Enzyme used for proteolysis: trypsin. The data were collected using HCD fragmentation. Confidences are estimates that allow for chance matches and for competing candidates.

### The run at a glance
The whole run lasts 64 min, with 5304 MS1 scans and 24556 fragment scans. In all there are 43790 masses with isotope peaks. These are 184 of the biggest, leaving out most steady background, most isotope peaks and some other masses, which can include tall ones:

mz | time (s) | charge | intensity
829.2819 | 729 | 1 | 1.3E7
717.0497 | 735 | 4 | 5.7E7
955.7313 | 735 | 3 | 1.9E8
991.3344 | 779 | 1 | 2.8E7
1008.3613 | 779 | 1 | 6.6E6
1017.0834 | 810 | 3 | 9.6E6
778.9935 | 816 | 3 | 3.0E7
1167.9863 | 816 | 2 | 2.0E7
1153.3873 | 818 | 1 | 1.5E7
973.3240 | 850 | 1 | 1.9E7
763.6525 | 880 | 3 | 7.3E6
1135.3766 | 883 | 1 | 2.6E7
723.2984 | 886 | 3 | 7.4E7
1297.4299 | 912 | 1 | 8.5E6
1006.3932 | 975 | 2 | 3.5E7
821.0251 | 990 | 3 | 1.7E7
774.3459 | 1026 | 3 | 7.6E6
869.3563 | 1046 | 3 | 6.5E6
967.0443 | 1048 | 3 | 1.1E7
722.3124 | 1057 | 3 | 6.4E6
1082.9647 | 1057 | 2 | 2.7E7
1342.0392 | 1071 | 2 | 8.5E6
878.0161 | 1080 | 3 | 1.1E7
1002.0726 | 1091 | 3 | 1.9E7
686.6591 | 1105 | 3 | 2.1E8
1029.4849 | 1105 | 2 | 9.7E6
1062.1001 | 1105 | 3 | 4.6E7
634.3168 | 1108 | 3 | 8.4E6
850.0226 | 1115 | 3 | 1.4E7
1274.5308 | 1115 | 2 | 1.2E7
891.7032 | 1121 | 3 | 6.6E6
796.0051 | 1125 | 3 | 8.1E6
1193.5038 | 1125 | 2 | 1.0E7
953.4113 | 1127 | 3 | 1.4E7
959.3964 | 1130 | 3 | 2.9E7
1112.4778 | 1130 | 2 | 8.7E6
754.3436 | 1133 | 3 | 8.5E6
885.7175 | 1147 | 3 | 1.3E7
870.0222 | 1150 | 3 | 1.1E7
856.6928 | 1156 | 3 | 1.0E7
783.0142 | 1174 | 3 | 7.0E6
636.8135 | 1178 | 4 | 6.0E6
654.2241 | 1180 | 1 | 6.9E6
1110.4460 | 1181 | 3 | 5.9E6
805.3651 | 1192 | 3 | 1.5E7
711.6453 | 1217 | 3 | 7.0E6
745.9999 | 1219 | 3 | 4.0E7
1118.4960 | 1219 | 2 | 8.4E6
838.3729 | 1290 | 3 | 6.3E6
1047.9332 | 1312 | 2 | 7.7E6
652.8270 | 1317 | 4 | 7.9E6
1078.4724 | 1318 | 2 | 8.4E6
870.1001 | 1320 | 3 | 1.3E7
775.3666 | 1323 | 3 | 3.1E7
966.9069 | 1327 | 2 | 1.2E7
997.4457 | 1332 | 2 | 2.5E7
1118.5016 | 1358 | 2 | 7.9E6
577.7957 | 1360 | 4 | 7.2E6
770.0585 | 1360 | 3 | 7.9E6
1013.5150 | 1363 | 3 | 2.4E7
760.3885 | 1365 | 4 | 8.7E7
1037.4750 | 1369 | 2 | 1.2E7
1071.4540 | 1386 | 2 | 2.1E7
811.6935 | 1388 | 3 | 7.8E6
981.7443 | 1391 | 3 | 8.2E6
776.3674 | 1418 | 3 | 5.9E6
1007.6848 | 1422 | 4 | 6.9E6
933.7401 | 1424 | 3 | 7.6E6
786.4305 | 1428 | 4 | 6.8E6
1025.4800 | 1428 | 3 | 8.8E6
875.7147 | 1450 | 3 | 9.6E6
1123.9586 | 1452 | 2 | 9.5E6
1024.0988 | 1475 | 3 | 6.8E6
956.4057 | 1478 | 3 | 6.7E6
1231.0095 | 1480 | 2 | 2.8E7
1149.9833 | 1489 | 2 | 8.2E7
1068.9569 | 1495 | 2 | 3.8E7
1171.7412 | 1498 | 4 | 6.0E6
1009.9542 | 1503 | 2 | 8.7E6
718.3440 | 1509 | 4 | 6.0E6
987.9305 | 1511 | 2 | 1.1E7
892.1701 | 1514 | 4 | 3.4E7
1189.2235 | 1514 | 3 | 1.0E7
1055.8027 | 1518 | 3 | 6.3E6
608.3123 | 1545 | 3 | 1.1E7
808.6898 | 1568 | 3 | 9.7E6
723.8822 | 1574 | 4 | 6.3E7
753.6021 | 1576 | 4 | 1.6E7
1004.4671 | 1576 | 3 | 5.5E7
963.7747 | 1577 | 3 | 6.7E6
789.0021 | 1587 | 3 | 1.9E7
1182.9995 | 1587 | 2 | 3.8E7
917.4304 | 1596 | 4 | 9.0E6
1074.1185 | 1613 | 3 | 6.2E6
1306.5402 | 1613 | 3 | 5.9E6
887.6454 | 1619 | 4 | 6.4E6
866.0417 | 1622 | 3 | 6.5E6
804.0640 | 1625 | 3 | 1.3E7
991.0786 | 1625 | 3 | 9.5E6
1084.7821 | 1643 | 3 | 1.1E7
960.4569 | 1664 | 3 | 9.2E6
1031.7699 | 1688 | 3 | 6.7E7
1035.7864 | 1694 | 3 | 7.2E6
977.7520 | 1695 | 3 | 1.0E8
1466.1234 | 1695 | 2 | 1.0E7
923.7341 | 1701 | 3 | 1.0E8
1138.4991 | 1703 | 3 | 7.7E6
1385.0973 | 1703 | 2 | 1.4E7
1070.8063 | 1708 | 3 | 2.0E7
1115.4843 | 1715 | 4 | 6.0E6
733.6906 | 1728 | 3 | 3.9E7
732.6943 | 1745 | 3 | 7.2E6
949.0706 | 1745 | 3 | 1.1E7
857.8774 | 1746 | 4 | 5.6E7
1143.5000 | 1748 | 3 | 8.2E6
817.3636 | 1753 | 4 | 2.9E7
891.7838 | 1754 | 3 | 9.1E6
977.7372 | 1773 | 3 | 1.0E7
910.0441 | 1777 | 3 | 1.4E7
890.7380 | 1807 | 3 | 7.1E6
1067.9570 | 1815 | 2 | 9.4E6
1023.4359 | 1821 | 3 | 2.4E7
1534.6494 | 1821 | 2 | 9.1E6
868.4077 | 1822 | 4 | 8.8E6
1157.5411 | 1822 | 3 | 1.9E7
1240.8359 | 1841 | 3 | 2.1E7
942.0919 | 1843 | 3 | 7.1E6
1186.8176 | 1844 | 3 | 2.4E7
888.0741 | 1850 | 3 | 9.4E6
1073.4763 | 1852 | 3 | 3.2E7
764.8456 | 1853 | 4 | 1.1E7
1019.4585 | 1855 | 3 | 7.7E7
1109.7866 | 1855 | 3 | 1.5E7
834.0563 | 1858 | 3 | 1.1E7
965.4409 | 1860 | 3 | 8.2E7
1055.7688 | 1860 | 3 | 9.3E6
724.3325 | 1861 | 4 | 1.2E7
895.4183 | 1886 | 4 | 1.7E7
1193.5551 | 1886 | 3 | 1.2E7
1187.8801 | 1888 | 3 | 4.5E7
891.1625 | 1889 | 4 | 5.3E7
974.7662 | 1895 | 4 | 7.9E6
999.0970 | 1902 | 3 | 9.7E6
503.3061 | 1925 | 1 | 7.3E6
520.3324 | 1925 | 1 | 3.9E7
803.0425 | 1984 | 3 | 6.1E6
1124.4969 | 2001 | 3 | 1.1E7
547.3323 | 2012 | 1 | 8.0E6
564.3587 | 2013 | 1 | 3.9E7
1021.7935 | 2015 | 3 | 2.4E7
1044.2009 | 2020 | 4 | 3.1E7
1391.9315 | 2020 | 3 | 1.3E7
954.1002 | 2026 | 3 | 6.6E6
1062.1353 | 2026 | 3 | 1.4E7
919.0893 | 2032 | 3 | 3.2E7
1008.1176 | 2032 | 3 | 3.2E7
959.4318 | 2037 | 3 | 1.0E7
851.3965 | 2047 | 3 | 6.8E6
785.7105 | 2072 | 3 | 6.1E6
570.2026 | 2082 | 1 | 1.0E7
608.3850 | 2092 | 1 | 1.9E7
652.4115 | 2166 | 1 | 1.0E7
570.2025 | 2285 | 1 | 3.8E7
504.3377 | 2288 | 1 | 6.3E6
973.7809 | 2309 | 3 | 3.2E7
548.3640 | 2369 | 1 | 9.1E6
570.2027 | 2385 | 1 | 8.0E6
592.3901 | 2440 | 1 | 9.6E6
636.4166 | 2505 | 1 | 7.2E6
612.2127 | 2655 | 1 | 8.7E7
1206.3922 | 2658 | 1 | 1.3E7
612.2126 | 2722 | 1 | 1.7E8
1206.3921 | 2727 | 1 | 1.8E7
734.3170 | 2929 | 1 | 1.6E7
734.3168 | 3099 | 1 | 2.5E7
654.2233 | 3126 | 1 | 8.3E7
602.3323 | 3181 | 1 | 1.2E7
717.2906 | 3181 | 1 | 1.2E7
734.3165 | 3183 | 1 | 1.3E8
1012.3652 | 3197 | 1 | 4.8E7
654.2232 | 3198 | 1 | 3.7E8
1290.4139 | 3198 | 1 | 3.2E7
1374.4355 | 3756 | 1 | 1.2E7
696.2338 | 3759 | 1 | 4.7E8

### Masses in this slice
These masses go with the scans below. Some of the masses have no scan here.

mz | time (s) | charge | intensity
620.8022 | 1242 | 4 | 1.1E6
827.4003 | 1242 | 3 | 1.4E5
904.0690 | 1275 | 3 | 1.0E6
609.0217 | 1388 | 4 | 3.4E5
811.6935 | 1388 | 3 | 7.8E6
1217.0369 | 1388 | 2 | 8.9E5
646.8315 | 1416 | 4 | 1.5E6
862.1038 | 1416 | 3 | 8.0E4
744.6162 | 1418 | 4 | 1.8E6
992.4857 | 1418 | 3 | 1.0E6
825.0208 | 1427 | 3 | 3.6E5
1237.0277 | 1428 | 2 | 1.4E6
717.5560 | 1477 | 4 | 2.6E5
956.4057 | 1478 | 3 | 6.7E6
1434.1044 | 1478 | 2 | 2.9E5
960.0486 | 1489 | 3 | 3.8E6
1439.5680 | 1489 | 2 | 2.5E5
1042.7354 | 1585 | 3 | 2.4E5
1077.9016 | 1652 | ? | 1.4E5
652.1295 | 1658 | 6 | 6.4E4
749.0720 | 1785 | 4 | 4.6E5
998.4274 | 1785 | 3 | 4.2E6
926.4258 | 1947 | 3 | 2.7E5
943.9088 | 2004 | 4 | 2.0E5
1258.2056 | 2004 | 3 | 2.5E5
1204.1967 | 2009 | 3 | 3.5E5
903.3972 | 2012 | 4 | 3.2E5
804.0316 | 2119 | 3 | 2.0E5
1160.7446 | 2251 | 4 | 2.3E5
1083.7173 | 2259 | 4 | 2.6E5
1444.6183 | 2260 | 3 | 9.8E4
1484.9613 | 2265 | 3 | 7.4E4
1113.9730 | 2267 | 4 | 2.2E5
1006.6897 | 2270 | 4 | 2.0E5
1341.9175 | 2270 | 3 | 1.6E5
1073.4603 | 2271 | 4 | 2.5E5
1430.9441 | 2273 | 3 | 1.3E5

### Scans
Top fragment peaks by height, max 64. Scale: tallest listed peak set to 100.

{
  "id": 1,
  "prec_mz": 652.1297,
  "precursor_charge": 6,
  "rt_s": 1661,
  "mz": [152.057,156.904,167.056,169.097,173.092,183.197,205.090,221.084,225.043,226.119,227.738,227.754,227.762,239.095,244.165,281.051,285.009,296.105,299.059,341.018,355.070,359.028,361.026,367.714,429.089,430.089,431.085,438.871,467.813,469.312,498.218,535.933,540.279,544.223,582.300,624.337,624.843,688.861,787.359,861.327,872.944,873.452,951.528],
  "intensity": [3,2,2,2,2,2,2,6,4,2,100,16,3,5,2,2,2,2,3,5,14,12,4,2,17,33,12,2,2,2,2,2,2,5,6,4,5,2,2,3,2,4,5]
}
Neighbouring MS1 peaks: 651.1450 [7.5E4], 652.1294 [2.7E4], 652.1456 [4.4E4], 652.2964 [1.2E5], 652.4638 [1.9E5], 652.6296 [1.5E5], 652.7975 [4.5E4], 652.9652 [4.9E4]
Labelled peaks: y2 +PK 244.165, y4 +PK 469.312, y9 951.528, y12²⁺ +PQA 624.337, y13²⁺ +E 688.861, y17²⁺ 872.944, y17³⁺ 582.300, b5 544.223, b8 +MEG 861.327, a2 173.092, y12²⁺ isotope 624.843
Assignment: AEDEVMEGAQGGEDAATGDSATAPAAEEPQAPAENAPKPK
Reliability: about even
Alternative assignments: -

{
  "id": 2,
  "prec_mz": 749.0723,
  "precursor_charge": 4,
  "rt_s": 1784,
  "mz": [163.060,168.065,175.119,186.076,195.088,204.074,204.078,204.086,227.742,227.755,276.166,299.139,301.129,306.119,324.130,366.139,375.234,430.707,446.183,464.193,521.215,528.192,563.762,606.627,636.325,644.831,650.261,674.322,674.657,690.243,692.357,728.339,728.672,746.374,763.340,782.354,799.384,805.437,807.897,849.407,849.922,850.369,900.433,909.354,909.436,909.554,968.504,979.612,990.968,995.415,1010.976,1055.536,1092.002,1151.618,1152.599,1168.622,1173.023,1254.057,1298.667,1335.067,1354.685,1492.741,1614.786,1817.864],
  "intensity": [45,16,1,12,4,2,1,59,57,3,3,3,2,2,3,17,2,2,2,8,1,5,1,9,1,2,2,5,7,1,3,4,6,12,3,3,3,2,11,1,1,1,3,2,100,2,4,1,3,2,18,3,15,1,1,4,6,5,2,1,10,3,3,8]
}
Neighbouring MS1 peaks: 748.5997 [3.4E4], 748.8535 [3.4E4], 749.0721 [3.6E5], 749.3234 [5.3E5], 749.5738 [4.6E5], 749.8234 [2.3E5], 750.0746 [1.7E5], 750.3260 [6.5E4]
Labelled peaks: y1 +R 175.119, y2 +T 276.166, y3 +V 375.234, y10 1151.618, y11²⁺ +H 644.831, b3 +YYH 464.193, b4 +G 521.215, b5 +E 650.261, b6 +L 763.340, b7 +S 850.369, b9²⁺ +YL 563.762, y11-NH3²⁺ 636.325, b3-H2O 446.183, b8-H2O 995.415, a2 299.139, HexNAc-2H2O oxonium 168.065, HexNAc-H2O oxonium 186.076, HexNAc oxonium 204.086, HexHexNAc oxonium 366.139, Hex2HexNAc oxonium 528.192, Y1³⁺ 606.627, Y2³⁺ 674.322, Y3³⁺ 728.339, Y4³⁺ 782.354, Y0²⁺ 807.897, Y1²⁺ 909.436, Y2²⁺ 1010.976, Y3²⁺ 1092.002, Y4²⁺ 1173.023, Y5²⁺ 1254.057, Y0 1614.786, Y1 1817.864, internal HG 195.088, internal YH 301.129, internal HGE-H2O 306.119, internal HGE 324.130, Y2³⁺ isotope 674.657, Y3³⁺ isotope 728.672
Assignment: YYHGELSYLN(HexNAc2Hex6)VTR
Reliability: highly likely
Alternative assignments: -

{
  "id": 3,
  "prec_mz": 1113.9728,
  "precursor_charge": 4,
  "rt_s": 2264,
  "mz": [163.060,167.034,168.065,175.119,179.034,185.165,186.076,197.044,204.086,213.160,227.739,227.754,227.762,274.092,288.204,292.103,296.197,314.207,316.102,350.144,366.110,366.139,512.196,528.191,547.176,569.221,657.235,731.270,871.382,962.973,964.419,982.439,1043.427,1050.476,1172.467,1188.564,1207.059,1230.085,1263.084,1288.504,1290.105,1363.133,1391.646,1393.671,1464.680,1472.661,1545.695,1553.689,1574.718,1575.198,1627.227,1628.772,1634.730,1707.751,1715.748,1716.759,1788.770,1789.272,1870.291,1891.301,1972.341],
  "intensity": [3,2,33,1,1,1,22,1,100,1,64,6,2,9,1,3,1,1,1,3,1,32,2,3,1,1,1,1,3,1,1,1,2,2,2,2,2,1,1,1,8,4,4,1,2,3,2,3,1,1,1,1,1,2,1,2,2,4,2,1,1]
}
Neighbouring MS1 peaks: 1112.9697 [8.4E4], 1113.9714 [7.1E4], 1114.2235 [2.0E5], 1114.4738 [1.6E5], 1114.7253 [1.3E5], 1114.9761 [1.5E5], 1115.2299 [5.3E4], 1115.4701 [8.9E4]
Labelled peaks: y1 +R 175.119, y2 +L 288.204, y6 871.382, y8 +GD 1043.427, y9 +E 1172.467, b2 +VL 213.160, b3 +T 314.207, b3-H2O 296.197, a2 185.165, HexNAc-2H2O oxonium 168.065, HexNAc-H2O oxonium 186.076, HexNAc oxonium 204.086, HexHexNAc oxonium 366.139, HexHexNAcFuc oxonium 512.196, Hex2HexNAc oxonium 528.191, Y0²⁺ 1188.564, Y1²⁺ 1290.105, Y1+Fuc²⁺ 1363.133, Y2²⁺ 1391.646, Y2+Fuc²⁺ 1464.680, Y3²⁺ 1472.661, Y4²⁺ 1553.689, Y5²⁺ 1634.730
Assignment: VLTLANFTTKDEGDYMC(cam)ELR with an N-glycan of about 2077 Da, composition not settled
Reliability: highly likely
Alternative assignments: -

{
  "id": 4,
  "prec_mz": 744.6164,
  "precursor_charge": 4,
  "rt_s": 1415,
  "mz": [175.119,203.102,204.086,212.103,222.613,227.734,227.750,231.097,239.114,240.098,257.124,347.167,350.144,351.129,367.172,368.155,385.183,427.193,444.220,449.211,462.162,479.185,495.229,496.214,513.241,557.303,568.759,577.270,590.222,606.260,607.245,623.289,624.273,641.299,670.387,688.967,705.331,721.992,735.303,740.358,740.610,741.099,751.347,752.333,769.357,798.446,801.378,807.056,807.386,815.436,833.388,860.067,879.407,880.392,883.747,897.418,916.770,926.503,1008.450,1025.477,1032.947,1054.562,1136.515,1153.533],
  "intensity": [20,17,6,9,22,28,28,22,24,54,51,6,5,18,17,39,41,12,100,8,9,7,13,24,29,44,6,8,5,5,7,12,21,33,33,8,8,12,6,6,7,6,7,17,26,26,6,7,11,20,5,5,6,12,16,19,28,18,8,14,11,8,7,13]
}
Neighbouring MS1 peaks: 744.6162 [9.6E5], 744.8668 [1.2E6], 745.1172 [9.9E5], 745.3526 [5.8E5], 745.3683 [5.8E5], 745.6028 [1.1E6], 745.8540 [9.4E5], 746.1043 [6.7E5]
Labelled peaks: y1 +R 175.119, y3 +GD 347.167, y4 +P 444.220, y4²⁺ 222.613, y5 +L 557.303, y6 +I 670.387, y7 +Q 798.446, y8 +Q 926.503, y9 +Q 1054.562, y4-NH3 427.193, internal QQQ 385.183, internal QQQQ 513.241
Assignment: QKQQQQQQQQQQQQQQQQILPGDR
Reliability: highly likely
Alternative assignments: -

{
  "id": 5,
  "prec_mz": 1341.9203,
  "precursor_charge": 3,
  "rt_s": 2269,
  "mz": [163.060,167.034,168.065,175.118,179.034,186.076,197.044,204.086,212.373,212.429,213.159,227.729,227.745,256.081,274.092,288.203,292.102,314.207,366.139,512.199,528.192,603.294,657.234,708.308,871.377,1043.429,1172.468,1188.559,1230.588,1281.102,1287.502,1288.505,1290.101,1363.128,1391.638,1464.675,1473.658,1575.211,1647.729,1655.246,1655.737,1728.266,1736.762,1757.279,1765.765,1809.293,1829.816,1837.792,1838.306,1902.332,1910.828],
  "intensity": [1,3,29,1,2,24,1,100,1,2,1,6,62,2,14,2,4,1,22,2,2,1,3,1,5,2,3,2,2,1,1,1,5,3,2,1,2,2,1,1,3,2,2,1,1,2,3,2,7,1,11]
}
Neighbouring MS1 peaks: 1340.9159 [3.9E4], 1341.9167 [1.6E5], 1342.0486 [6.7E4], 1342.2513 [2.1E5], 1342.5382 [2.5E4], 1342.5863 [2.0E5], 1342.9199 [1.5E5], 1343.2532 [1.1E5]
Labelled peaks: y1 +R 175.118, y2 +L 288.203, y5 +MC(cam)E 708.308, y6 +Y 871.377, y8 +GD 1043.429, y9 +E 1172.468, y10 +D 1287.502, b2 +VL 213.159, b3 +T 314.207, HexNAc-2H2O oxonium 168.065, HexNAc-H2O oxonium 186.076, HexNAc oxonium 204.086, HexHexNAc oxonium 366.139, HexHexNAcFuc oxonium 512.199, Hex2HexNAc oxonium 528.192, Y0²⁺ 1188.559, Y1²⁺ 1290.101, Y1+Fuc²⁺ 1363.128, Y2²⁺ 1391.638, Y2+Fuc²⁺ 1464.675, y10 isotope 1288.505
Assignment: VLTLANFTTKDEGDYMC(cam)ELR carrying about 1648 Da of N-glycan of unsettled composition
Reliability: highly likely
Alternative assignments: -

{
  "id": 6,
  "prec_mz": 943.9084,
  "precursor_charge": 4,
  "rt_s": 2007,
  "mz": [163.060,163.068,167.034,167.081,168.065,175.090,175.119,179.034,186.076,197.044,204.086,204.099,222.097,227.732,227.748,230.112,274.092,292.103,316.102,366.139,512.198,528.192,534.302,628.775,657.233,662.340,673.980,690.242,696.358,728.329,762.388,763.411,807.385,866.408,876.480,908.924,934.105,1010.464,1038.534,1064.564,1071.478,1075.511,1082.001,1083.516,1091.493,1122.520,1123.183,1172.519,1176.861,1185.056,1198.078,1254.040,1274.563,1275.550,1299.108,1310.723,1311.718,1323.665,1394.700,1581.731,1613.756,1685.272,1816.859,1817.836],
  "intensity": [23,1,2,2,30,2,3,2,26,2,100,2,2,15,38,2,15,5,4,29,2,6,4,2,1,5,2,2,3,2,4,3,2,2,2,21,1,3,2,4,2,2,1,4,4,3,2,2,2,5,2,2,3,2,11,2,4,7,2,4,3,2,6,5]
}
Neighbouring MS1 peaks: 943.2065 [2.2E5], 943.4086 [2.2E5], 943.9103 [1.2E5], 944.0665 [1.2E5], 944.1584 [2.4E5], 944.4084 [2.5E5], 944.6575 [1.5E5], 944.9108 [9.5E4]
Labelled peaks: y1 +R 175.119, y4 +PYV 534.302, y6 +NN 762.388, y8 +YL 1038.534, y11 +PST 1323.665, y11²⁺ 662.340, y12 +A 1394.700, y19²⁺ 1083.516, b10 1071.478, HexNAc-2H2O oxonium 168.065, HexNAc-H2O oxonium 186.076, HexNAc oxonium 204.086, HexHexNAc oxonium 366.139, Hex2HexNAc oxonium 528.192, Y1³⁺ 866.408, Y2³⁺ 934.105, Y1²⁺ 1299.108
Assignment: LDPPC(cam)TNTTAPSTYLNNPYVR, glycosylated (about 1378 Da of glycan, composition uncertain)
Reliability: highly likely
Alternative assignments: -

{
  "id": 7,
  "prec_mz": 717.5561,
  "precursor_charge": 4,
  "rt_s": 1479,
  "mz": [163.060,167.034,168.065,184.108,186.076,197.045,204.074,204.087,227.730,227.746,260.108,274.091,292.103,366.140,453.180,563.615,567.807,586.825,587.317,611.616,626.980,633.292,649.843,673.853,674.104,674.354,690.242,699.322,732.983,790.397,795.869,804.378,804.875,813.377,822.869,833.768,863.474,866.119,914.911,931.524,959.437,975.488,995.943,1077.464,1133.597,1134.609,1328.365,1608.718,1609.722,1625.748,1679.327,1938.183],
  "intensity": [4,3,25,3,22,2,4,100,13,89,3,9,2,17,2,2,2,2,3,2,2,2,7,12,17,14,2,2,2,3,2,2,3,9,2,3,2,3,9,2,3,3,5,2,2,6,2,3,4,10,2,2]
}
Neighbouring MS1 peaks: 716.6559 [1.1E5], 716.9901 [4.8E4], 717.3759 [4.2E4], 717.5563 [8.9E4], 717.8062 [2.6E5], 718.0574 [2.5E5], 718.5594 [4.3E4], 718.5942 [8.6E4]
Labelled peaks: y5 587.317, y6 +S 674.354, b2 +QM 260.108, y7-NH3 804.378, HexNAc-2H2O oxonium 168.065, HexNAc-H2O oxonium 186.076, HexNAc oxonium 204.087, HexHexNAc oxonium 366.140, Y1²⁺ 813.377, Y2²⁺ 914.911, Y3²⁺ 995.943, Y1 1625.748
Assignment: QMVENFSPNQTK carrying about 1445 Da of N-glycan of unsettled composition
Reliability: highly likely
Alternative assignments: -

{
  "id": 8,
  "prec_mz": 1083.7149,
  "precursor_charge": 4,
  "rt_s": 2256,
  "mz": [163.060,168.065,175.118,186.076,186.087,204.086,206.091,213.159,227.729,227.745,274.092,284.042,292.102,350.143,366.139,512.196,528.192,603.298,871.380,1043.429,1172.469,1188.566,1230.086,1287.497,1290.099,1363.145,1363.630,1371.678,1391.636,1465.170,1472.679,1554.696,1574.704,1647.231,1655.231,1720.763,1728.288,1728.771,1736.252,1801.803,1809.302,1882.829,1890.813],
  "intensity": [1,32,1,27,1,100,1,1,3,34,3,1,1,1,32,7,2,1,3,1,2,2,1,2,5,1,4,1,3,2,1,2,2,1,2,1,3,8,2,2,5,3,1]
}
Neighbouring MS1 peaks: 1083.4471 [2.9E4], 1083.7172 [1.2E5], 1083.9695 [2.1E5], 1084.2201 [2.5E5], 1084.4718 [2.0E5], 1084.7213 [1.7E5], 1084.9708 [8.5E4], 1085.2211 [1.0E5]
Labelled peaks: y1 +R 175.118, y6 871.380, y8 +GD 1043.429, y9 +E 1172.469, y10 +D 1287.497, b2 +VL 213.159, HexNAc-2H2O oxonium 168.065, HexNAc-H2O oxonium 186.076, HexNAc oxonium 204.086, HexHexNAc oxonium 366.139, HexHexNAcFuc oxonium 512.196, Hex2HexNAc oxonium 528.192, Y0²⁺ 1188.566, Y1²⁺ 1290.099, Y2²⁺ 1391.636, Y3²⁺ 1472.679, internal AN 186.087
Assignment: VLTLANFTTKDEGDYMC(cam)ELR plus an N-glycan near 1956 Da; its composition is open
Reliability: highly likely
Alternative assignments: -

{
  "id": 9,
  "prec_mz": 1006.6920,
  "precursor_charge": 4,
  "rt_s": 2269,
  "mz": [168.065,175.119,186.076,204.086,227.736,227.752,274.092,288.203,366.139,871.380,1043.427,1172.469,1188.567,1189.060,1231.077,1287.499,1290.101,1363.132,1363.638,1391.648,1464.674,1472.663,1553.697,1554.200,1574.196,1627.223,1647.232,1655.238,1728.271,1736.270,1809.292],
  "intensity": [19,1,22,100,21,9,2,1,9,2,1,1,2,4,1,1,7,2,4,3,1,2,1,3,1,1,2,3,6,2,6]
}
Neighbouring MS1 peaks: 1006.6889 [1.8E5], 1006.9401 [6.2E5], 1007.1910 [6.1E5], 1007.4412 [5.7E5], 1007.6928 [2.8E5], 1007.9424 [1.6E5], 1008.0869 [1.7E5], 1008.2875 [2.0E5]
Labelled peaks: y1 +R 175.119, y2 +L 288.203, y6 871.380, y8 +GD 1043.427, y9 +E 1172.469, y10 +D 1287.499, HexNAc-2H2O oxonium 168.065, HexNAc-H2O oxonium 186.076, HexNAc oxonium 204.086, HexHexNAc oxonium 366.139, Y0²⁺ 1188.567, Y1²⁺ 1290.101, Y1+Fuc²⁺ 1363.132, Y2²⁺ 1391.648, Y2+Fuc²⁺ 1464.674, Y3²⁺ 1472.663, Y4²⁺ 1553.697, Y0²⁺ isotope 1189.060, Y1+Fuc²⁺ isotope 1363.638, Y4²⁺ isotope 1554.200
Assignment: VLTLAN(HexNAc5Hex3Fuc1)FTTKDEGDYMC(cam)ELR
Reliability: highly likely
Alternative assignments: -

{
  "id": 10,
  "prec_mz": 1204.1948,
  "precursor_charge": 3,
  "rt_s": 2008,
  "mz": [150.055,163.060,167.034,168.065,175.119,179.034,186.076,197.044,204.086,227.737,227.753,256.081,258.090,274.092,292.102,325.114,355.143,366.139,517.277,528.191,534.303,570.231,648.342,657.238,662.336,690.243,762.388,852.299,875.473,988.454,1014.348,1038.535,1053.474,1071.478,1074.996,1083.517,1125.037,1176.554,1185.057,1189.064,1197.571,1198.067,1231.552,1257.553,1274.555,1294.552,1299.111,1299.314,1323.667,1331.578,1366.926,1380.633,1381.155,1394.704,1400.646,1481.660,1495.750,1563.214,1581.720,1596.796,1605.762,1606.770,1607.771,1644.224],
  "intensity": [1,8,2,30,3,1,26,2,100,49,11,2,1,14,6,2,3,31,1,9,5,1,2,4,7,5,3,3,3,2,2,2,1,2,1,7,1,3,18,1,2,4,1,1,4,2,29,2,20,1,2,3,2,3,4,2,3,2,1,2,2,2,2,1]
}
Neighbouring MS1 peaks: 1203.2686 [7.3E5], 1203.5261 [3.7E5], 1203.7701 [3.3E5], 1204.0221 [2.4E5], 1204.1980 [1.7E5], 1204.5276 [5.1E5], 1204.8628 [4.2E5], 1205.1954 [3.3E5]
Labelled peaks: y1 +R 175.119, y4 +PYV 534.303, y5 +N 648.342, y6 +N 762.388, y7 +L 875.473, y8 +Y 1038.535, y11 +PST 1323.667, y11²⁺ 662.336, y12 +A 1394.704, y13 +T 1495.750, y14 +T 1596.796, y19²⁺ 1083.517, b10 1071.478, y4-NH3 517.277, y19-NH3²⁺ 1074.996, b10-H2O 1053.474, HexNAc-2H2O oxonium 168.065, HexNAc-H2O oxonium 186.076, HexNAc oxonium 204.086, HexHexNAc oxonium 366.139, Hex2HexNAc oxonium 528.191, Y0²⁺ 1197.571, Y1²⁺ 1299.111, Y2²⁺ 1400.646, internal PC(cam) 258.090, internal PPC(cam) 355.143, internal PPC(cam)TN 570.231, Y0²⁺ isotope 1198.067
Assignment: LDPPC(cam)TNTTAPSTYLNNPYVR carrying about 1216 Da of N-glycan of unsettled composition
Reliability: highly likely
Alternative assignments: -

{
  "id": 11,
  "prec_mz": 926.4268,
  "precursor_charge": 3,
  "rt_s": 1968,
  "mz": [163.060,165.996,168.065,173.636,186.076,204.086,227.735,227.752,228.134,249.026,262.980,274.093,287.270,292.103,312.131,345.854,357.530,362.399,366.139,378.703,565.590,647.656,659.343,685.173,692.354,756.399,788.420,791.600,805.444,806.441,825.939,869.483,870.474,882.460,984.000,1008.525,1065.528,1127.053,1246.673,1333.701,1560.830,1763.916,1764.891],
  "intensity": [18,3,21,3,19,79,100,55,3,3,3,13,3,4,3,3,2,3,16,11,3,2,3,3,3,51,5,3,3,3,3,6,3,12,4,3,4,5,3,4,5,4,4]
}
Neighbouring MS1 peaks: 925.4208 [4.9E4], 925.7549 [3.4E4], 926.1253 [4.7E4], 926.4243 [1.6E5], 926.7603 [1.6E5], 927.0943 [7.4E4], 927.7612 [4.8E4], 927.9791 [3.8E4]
Labelled peaks: y6 659.343, y7 +P 756.399, y7²⁺ 378.703, y8 +L 869.483, y11 +YTL 1246.673, y12 +S 1333.701, b2 +NI 228.134, b6 692.354, b7 +L 805.444, b7-NH3 788.420, HexNAc-2H2O oxonium 168.065, HexNAc-H2O oxonium 186.076, HexNAc oxonium 204.086, HexHexNAc oxonium 366.139, Y1²⁺ 882.460, Y2²⁺ 984.000, Y0 1560.830, Y1 1763.916
Assignment: NISYTLLPPSSNVR with an N-glycan of about 1216 Da, composition not settled
Reliability: highly likely
Alternative assignments: -

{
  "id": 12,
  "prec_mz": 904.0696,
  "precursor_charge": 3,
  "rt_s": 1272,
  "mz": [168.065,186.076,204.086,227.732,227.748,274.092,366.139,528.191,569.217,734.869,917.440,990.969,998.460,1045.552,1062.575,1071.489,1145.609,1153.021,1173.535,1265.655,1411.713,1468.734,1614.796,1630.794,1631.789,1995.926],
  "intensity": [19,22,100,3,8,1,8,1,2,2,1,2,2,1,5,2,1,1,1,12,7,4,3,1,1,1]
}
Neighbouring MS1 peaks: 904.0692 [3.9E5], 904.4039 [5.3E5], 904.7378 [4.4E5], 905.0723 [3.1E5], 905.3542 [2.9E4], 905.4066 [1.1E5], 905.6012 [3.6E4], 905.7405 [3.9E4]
Labelled peaks: no ion series assigned
Assignment: none found

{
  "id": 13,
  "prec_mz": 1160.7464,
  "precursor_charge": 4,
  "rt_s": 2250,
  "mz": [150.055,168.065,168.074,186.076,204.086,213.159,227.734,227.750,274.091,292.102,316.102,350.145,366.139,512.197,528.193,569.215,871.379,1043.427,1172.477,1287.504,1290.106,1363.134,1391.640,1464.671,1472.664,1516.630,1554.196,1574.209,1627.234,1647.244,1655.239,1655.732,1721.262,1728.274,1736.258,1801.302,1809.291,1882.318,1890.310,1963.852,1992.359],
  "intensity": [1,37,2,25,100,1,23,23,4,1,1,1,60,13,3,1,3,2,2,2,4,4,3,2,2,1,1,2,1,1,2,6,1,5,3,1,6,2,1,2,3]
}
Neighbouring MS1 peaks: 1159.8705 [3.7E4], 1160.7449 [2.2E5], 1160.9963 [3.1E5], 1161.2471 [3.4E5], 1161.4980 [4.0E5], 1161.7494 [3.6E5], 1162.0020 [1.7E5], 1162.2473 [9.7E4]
Labelled peaks: y6 871.379, y8 +GD 1043.427, y9 +E 1172.477, y10 +D 1287.504, y12 +TK 1516.630, b2 +VL 213.159, HexNAc-2H2O oxonium 168.065, HexNAc-H2O oxonium 186.076, HexNAc oxonium 204.086, NeuAc-H2O oxonium 274.091, NeuAc oxonium 292.102, HexHexNAc oxonium 366.139, HexHexNAcFuc oxonium 512.197, Hex2HexNAc oxonium 528.193, Y1²⁺ 1290.106, Y1+Fuc²⁺ 1363.134, Y2²⁺ 1391.640, Y2+Fuc²⁺ 1464.671, Y3²⁺ 1472.664
Assignment: VLTLAN(HexNAc5Hex5Fuc1NeuAc1)FTTKDEGDYMC(cam)ELR at M+1
Reliability: highly likely
Alternative assignments: -

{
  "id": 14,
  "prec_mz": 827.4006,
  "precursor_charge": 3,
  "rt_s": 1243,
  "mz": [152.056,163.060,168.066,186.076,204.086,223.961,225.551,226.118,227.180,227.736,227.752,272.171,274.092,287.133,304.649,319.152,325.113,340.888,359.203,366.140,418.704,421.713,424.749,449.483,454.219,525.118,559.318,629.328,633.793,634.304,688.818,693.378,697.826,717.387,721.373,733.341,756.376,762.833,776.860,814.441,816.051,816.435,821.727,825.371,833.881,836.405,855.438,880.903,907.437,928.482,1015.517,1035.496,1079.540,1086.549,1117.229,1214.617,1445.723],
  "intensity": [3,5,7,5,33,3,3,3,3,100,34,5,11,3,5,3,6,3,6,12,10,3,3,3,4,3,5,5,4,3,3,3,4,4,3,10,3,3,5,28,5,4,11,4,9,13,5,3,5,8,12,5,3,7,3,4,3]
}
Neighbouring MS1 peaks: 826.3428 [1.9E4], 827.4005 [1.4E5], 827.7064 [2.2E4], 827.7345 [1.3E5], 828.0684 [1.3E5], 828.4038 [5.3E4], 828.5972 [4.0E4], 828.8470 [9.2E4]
Labelled peaks: y2 +PR 272.171, y3 +S 359.203, y5 +TV 559.318, y7 +SA 717.387, y8 +P 814.441, y9 +N 928.482, y10 +S 1015.517, y11 +A 1086.549, y12 +Q 1214.617, b5²⁺ 304.649, b6 +I 721.373, b7 +D 836.405, b7²⁺ 418.704, b8 +A 907.437, b8²⁺ 454.219, b9 +Q 1035.496, b12²⁺ +SGS 633.793, b13²⁺ +Q 697.826, b14²⁺ +A 733.341, b15²⁺ +S 776.860, b16²⁺ +N 833.881, b13-H2O²⁺ 688.818, b16-NH3²⁺ 825.371, a6 693.378, parent-NH3³⁺ 821.727, internal AQS 287.133
Assignment: REHANIDAQSGSQASNPSATVSPR
Reliability: almost certain
Alternative assignments: -

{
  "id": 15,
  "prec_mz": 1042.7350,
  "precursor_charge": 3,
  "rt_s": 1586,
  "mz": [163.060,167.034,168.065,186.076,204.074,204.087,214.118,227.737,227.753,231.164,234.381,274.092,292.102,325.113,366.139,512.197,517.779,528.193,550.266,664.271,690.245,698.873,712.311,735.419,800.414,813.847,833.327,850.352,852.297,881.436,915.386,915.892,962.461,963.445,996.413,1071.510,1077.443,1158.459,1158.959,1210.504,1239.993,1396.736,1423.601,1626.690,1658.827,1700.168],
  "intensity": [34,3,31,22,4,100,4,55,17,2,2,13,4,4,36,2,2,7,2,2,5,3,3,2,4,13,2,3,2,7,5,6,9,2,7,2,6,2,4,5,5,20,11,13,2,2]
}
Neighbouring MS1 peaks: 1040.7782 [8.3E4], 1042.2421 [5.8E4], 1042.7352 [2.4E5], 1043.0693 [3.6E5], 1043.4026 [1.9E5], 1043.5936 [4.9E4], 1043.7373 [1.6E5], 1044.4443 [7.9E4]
Labelled peaks: y5 664.271, y6 +W 850.352, y7 +L 963.445, y9 +SC(cam) 1210.504, b2 +NV 214.118, y6-NH3 833.327, HexNAc-2H2O oxonium 168.065, HexNAc-H2O oxonium 186.076, HexNAc oxonium 204.087, HexHexNAc oxonium 366.139, Hex2HexNAc oxonium 528.193, Y0²⁺ 712.311, Y1²⁺ 813.847, Y2²⁺ 915.386, Y3²⁺ 996.413, Y4²⁺ 1077.443, Y5²⁺ 1158.459, Y0 1423.601, Y1 1626.690, Y2²⁺ isotope 915.892, Y5²⁺ isotope 1158.959
Assignment: NVSC(cam)LWC(cam)NENK with an N-glycan of about 1703 Da, composition not settled
Reliability: highly likely
Alternative assignments: -

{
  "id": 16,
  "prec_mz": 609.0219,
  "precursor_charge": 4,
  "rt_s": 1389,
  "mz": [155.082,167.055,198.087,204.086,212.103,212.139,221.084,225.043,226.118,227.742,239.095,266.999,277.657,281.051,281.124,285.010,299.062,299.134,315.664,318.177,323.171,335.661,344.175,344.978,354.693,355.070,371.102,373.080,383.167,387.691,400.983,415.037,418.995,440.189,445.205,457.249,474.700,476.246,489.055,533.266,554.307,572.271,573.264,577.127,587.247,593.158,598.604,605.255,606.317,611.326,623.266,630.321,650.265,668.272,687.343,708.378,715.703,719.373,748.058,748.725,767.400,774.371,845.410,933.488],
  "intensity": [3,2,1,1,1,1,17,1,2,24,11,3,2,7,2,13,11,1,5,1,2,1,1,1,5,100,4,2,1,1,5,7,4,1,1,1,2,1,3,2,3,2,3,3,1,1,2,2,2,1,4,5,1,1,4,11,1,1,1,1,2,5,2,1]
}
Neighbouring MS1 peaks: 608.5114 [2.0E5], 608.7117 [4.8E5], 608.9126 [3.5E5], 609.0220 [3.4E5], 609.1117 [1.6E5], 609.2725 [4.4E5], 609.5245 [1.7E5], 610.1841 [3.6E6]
Labelled peaks: y4 318.177, y6 +GT 476.246, y7 +G 533.266, y8 +P 630.321, y8²⁺ 315.664, y9 +G 687.343, y9²⁺ 344.175, y10 +S 774.371, y10²⁺ 387.691, y11 +A 845.410, y15²⁺ 572.271, b6 623.266, y9-NH3²⁺ 335.661, b6-H2O 605.255
Assignment: TSSFAEPGGGGGGGGGGPGGSASGPGGTGGGK
Reliability: highly likely
Alternative assignments: -
Looks chimeric with: QTSQQPAGPPAQQRPPPQGGPPQPGPGPQR (5+, m/z 608.51): b4 445.205, y4 457.249, y5 554.307, b5 573.264, y6 611.326, y7 708.378, y9 933.488

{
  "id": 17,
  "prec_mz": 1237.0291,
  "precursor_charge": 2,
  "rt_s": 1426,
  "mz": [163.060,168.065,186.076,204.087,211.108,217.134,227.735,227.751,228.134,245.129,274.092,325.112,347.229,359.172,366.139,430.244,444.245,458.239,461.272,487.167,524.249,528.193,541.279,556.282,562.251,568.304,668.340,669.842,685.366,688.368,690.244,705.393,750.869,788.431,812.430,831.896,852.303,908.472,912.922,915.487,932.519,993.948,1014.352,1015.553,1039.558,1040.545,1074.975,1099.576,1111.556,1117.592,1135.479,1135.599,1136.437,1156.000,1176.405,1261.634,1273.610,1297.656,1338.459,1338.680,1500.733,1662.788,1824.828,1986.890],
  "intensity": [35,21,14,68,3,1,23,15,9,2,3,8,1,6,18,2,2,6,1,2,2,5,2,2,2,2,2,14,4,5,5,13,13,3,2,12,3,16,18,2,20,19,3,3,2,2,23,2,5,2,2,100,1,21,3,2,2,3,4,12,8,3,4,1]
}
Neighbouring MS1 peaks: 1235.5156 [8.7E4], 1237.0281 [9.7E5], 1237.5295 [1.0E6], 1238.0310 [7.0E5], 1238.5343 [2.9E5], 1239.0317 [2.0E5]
Labelled peaks: y3 +VTK 347.229, y4 +N 461.272, y6 +PF 705.393, b2 +VQ 228.134, b6 685.366, y4-NH3 444.245, y6-NH3 688.368, b2-NH3 211.108, b6-NH3 668.340, HexNAc-2H2O oxonium 168.065, HexNAc-H2O oxonium 186.076, HexNAc oxonium 204.087, HexHexNAc oxonium 366.139, Hex2HexNAc oxonium 528.193, Y1²⁺ 568.304, Y2²⁺ 669.842, Y3²⁺ 750.869, Y4²⁺ 831.896, Y5²⁺ 912.922, Y0 932.519, Y1 1135.599, Y2 1338.680, Y3 1500.733, Y4 1662.788, Y5 1824.828, internal PF-CO 217.134, internal PF 245.129, internal PFN 359.172, internal PFNV 458.239
Assignment: VQPFN(HexNAc2Hex7)VTK
Reliability: highly likely
Alternative assignments: -

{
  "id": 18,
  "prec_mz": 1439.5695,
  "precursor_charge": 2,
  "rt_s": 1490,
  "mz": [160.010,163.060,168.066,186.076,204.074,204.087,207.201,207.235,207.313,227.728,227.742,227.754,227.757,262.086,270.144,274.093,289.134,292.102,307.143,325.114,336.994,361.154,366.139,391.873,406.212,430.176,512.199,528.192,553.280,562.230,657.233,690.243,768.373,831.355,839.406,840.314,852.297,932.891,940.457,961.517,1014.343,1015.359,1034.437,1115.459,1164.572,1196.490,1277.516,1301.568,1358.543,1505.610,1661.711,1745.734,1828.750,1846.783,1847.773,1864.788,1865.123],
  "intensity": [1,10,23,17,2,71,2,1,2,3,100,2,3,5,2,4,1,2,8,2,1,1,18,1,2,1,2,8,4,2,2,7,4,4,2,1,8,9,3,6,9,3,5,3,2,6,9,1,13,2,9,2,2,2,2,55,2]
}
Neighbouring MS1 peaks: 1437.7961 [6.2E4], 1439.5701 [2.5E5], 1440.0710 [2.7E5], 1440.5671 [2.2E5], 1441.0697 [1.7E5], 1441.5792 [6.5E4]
Labelled peaks: y2 +C(cam)K 307.143, y3 +V 406.212, y4 +F 553.280, y6 +SQ 768.373, y7 +A 839.406, y8 +T 940.457, y11 +SNC(cam) 1301.568, b2 +TC(cam) 262.086, b3 +V 361.154, b5 +SN 562.230, y2-H2O 289.134, b4-H2O 430.176, HexNAc-2H2O oxonium 168.066, HexNAc-H2O oxonium 186.076, HexNAc oxonium 204.087, HexHexNAc oxonium 366.139, Hex2HexNAc oxonium 528.192, Y0²⁺ 831.355, Y1²⁺ 932.891, Y2²⁺ 1034.437, Y3²⁺ 1115.459, Y4²⁺ 1196.490, Y5²⁺ 1277.516, Y0 1661.711, Y1 1864.788
Assignment: TC(cam)VSNC(cam)TASQFVC(cam)K, glycosylated (about 1216 Da of glycan, composition uncertain)
Reliability: highly likely
Alternative assignments: -

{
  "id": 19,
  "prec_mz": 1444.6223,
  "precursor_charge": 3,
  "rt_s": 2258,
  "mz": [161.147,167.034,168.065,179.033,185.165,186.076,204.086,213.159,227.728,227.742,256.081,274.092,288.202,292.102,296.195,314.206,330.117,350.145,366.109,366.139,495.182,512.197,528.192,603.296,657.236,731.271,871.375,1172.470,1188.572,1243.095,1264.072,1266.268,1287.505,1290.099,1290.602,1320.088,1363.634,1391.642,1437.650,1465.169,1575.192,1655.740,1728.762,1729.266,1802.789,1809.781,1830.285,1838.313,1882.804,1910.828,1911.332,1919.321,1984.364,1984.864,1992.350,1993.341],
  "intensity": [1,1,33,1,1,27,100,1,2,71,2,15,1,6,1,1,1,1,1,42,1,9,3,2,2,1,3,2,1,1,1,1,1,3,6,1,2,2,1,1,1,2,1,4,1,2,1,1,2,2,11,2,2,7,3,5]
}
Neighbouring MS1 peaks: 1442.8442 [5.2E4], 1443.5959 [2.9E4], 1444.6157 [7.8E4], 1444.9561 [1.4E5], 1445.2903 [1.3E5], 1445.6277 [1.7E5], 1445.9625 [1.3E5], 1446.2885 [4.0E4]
Labelled peaks: y2 +LR 288.202, y6 871.375, y9 +EGD 1172.470, y10 +D 1287.505, b2 +VL 213.159, b3 +T 314.206, b3-H2O 296.195, a2 185.165, HexNAc-2H2O oxonium 168.065, HexNAc-H2O oxonium 186.076, HexNAc oxonium 204.086, HexHexNAc oxonium 366.139, HexHexNAcFuc oxonium 512.197, Hex2HexNAc oxonium 528.192, Y0²⁺ 1188.572, Y1²⁺ 1290.099, Y2²⁺ 1391.642, Y1²⁺ isotope 1290.602
Assignment: VLTLANFTTKDEGDYMC(cam)ELR with an N-glycan of about 1956 Da, composition not settled
Reliability: highly likely
Alternative assignments: -

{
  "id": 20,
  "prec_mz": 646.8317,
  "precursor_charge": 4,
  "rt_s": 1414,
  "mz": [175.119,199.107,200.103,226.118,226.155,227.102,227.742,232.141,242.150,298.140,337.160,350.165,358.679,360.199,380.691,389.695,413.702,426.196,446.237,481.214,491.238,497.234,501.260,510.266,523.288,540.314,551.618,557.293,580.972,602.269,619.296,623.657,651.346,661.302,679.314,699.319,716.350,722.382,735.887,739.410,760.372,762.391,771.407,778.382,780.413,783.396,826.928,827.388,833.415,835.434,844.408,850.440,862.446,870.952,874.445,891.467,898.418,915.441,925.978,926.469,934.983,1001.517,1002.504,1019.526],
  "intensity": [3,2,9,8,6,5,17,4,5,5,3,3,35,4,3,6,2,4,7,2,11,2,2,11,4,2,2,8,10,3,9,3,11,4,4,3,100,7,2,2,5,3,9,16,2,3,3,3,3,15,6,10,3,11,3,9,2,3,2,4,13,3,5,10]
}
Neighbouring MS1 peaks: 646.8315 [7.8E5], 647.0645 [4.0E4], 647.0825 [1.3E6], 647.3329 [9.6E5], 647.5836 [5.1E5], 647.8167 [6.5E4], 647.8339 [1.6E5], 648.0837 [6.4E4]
Labelled peaks: y1 +R 175.119, y2 +G 232.141, y3 +Q 360.199, y4 +M 491.238, y5 +Q 619.296, y6 +P 716.350, y6²⁺ 358.679, y7 +Q 844.408, y8 +A 915.441, y14²⁺ 783.396, b2 +QA 200.103, b3 +H 337.160, b5 +SG 481.214, b7 +PT 679.314, b8 +V 778.382, b8²⁺ 389.695, b9 +L 891.467, b9²⁺ 446.237, b10 +Q 1019.526, b10²⁺ 510.266, b14²⁺ 735.887, b15²⁺ +A 771.407, b16²⁺ +Q 835.434, b16³⁺ 557.293, b17²⁺ +A 870.952, b17³⁺ 580.972, b18²⁺ +Q 934.983, b18³⁺ 623.657, y5-NH3 602.269, y6-NH3 699.319, y6-NH3²⁺ 350.165, y7-NH3 827.388, y8-NH3 898.418, b7-H2O 661.302, b8-H2O 760.372, b8-H2O²⁺ 380.691, b9-NH3 874.445, b10-H2O 1001.517, b10-NH3 1002.504, b10-H2O²⁺ 501.260, b16-NH3²⁺ 826.928, b17-NH3²⁺ 862.446, b18-H2O²⁺ 925.978, b18-NH3²⁺ 926.469, internal PT 199.107, internal QP 226.118, internal PK 226.155, internal PE 227.102, internal LQ 242.150, internal PEA 298.140, internal PEAQ 426.196, internal PEAQA 497.234, internal PKPEA 523.288, internal PKPEAQ 651.346
Assignment: QAHSGPTVLQPKPEAQAQPQMQGR
Reliability: almost certain
Alternative assignments: -

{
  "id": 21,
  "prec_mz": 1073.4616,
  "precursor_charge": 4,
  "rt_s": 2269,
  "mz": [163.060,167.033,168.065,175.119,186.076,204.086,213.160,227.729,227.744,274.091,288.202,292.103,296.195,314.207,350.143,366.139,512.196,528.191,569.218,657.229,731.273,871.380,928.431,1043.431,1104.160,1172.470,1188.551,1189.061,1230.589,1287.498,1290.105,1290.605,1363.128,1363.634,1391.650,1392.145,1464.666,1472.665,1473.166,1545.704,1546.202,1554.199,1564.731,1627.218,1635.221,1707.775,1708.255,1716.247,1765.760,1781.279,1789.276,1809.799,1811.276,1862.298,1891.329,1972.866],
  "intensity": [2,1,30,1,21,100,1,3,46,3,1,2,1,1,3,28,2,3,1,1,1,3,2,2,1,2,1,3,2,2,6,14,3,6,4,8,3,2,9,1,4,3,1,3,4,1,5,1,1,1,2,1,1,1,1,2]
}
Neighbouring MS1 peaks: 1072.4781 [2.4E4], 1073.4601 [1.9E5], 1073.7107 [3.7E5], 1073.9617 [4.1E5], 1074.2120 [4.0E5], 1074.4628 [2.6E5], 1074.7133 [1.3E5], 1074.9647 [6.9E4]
Labelled peaks: y1 +R 175.119, y2 +L 288.202, y6 871.380, y8 +GD 1043.431, y9 +E 1172.470, y10 +D 1287.498, b2 +VL 213.160, b3 +T 314.207, b3-H2O 296.195, HexNAc-2H2O oxonium 168.065, HexNAc-H2O oxonium 186.076, HexNAc oxonium 204.086, HexHexNAc oxonium 366.139, HexHexNAcFuc oxonium 512.196, Hex2HexNAc oxonium 528.191, Y1²⁺ 1290.105, Y1+Fuc²⁺ 1363.128, Y2²⁺ 1391.650, Y2+Fuc²⁺ 1464.666, Y3²⁺ 1472.665, Y1²⁺ isotope 1290.605, Y1+Fuc²⁺ isotope 1363.634, Y2²⁺ isotope 1392.145
Assignment: VLTLANFTTKDEGDYMC(cam)ELR with an N-glycan of about 1915 Da, composition not settled
Reliability: highly likely
Alternative assignments: -

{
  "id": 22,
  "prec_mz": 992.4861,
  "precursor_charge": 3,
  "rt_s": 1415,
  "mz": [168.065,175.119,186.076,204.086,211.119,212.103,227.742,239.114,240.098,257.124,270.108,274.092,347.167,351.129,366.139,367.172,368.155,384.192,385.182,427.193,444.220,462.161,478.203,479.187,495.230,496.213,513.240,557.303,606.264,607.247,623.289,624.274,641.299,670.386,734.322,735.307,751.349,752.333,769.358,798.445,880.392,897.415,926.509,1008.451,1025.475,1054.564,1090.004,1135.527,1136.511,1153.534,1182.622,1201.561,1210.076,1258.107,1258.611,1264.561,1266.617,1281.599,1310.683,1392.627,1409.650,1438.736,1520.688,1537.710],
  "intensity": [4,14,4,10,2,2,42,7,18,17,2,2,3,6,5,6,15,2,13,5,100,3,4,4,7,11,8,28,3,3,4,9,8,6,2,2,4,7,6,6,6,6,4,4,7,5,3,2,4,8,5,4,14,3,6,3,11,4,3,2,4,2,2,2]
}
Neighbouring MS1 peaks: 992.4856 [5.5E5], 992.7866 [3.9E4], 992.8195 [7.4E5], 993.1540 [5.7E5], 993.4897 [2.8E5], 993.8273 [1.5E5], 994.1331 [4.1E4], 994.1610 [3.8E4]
Same neutral mass as scan 4, in a different charge state and at about the same time. Shared peaks include scan 4's y1, y3, y4, y5, y6, y7, y8 and y9.
Labelled peaks: y1 +R 175.119, y3 +GD 347.167, y4 +P 444.220, y5 +L 557.303, y6 +I 670.386, y7 +Q 798.445, y8 +Q 926.509, y9 +Q 1054.564, y10 +Q 1182.622, y11 +Q 1310.683, y12 +Q 1438.736, y4-NH3 427.193, internal QQ 257.124, internal PGD 270.108, internal QQQ 385.182, internal QQQQ 513.240
Assignment: QKQQQQQQQQQQQQQQQQILPGDR
Reliability: highly likely
Alternative assignments: -

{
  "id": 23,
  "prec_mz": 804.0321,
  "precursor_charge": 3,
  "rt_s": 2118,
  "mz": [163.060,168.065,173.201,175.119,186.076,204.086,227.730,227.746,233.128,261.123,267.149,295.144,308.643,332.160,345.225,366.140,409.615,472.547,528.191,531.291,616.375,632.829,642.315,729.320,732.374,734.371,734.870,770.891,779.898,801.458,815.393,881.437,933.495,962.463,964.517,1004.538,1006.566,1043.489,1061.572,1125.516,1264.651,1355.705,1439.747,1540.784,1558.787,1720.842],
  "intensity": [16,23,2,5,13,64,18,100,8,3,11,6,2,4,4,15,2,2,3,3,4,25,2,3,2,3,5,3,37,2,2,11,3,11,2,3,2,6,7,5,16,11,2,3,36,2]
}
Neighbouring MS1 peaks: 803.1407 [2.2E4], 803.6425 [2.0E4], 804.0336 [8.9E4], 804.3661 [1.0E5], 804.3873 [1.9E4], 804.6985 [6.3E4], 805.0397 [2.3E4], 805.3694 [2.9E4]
Labelled peaks: y1 +R 175.119, y3 +GI 345.225, y6 +GTL 616.375, y8 +AN 801.458, y9 +Y 964.517, y10 +P 1061.572, y10²⁺ 531.291, b2 +FF 295.144, a2 267.149, HexNAc-2H2O oxonium 168.065, HexNAc-H2O oxonium 186.076, HexNAc oxonium 204.086, HexHexNAc oxonium 366.140, Hex2HexNAc oxonium 528.191, Y1²⁺ 779.898, Y2²⁺ 881.437, Y3²⁺ 962.463, Y4²⁺ 1043.489, Y0 1355.705, Y1 1558.787, internal PY-CO 233.128, internal PY 261.123, internal PYA 332.160
Assignment: FFPYAN(HexNAc2Hex4)GTLGIR
Reliability: highly likely
Alternative assignments: -

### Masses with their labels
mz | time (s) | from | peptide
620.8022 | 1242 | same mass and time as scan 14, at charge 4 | REHANIDAQSGSQASNPSATVSPR
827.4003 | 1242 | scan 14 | REHANIDAQSGSQASNPSATVSPR
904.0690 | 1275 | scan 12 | not assigned
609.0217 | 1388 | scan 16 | TSSFAEPGGGGGGGGGGPGGSASGPGGTGGGK
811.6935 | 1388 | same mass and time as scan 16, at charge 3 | TSSFAEPGGGGGGGGGGPGGSASGPGGTGGGK
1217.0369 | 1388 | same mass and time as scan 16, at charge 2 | TSSFAEPGGGGGGGGGGPGGSASGPGGTGGGK
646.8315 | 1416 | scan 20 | QAHSGPTVLQPKPEAQAQPQMQGR
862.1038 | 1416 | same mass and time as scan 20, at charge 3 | QAHSGPTVLQPKPEAQAQPQMQGR
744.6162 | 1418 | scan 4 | QKQQQQQQQQQQQQQQQQILPGDR
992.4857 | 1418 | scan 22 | QKQQQQQQQQQQQQQQQQILPGDR
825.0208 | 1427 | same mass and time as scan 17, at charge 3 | VQPFN(HexNAc2Hex7)VTK
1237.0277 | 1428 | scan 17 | VQPFN(HexNAc2Hex7)VTK
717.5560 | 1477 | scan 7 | QMVENFSPNQTK, glycosylated (about 1445 Da of glycan, composition uncertain)
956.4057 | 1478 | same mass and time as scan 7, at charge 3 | QMVENFSPNQTK plus an N-glycan near 1445 Da; its composition is open
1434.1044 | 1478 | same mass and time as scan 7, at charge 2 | QMVENFSPNQTK with an N-glycan of about 1445 Da, composition not settled
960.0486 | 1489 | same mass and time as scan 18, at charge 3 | TC(cam)VSNC(cam)TASQFVC(cam)K, glycosylated (about 1216 Da of glycan, composition uncertain)
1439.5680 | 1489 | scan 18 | TC(cam)VSNC(cam)TASQFVC(cam)K, glycosylated (about 1216 Da of glycan, composition uncertain)
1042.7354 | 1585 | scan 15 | NVSC(cam)LWC(cam)NENK carrying about 1703 Da of N-glycan of unsettled composition
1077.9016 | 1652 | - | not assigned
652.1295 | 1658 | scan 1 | AEDEVMEGAQGGEDAATGDSATAPAAEEPQAPAENAPKPK (uncertain)
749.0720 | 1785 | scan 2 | YYHGELSYLN(HexNAc2Hex6)VTR
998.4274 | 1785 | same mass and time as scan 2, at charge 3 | YYHGELSYLN(HexNAc2Hex6)VTR
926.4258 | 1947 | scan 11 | NISYTLLPPSSNVR, glycosylated (about 1216 Da of glycan, composition uncertain)
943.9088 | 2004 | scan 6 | LDPPC(cam)TNTTAPSTYLNNPYVR with an N-glycan of about 1378 Da, composition not settled
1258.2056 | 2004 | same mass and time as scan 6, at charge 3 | LDPPC(cam)TNTTAPSTYLNNPYVR, glycosylated (about 1378 Da of glycan, composition uncertain)
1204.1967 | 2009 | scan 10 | LDPPC(cam)TNTTAPSTYLNNPYVR with an N-glycan of about 1216 Da, composition not settled
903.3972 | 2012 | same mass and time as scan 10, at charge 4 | LDPPC(cam)TNTTAPSTYLNNPYVR carrying about 1216 Da of N-glycan of unsettled composition
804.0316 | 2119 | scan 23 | FFPYAN(HexNAc2Hex4)GTLGIR
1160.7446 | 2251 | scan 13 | VLTLAN(HexNAc5Hex5Fuc1NeuAc1)FTTKDEGDYMC(cam)ELR at M+1
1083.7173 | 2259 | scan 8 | VLTLANFTTKDEGDYMC(cam)ELR with an N-glycan of about 1956 Da, composition not settled
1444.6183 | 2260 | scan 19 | VLTLANFTTKDEGDYMC(cam)ELR plus an N-glycan near 1956 Da; its composition is open
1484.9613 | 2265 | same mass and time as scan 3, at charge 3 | VLTLANFTTKDEGDYMC(cam)ELR, glycosylated (about 2077 Da of glycan, composition uncertain)
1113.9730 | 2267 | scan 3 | VLTLANFTTKDEGDYMC(cam)ELR, glycosylated (about 2077 Da of glycan, composition uncertain)
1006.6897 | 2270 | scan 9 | VLTLAN(HexNAc5Hex3Fuc1)FTTKDEGDYMC(cam)ELR
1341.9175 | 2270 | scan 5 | VLTLANFTTKDEGDYMC(cam)ELR plus an N-glycan near 1648 Da; its composition is open
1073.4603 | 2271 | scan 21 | VLTLANFTTKDEGDYMC(cam)ELR with an N-glycan of about 1915 Da, composition not settled
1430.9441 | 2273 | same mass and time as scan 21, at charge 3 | VLTLANFTTKDEGDYMC(cam)ELR, glycosylated (about 1915 Da of glycan, composition uncertain)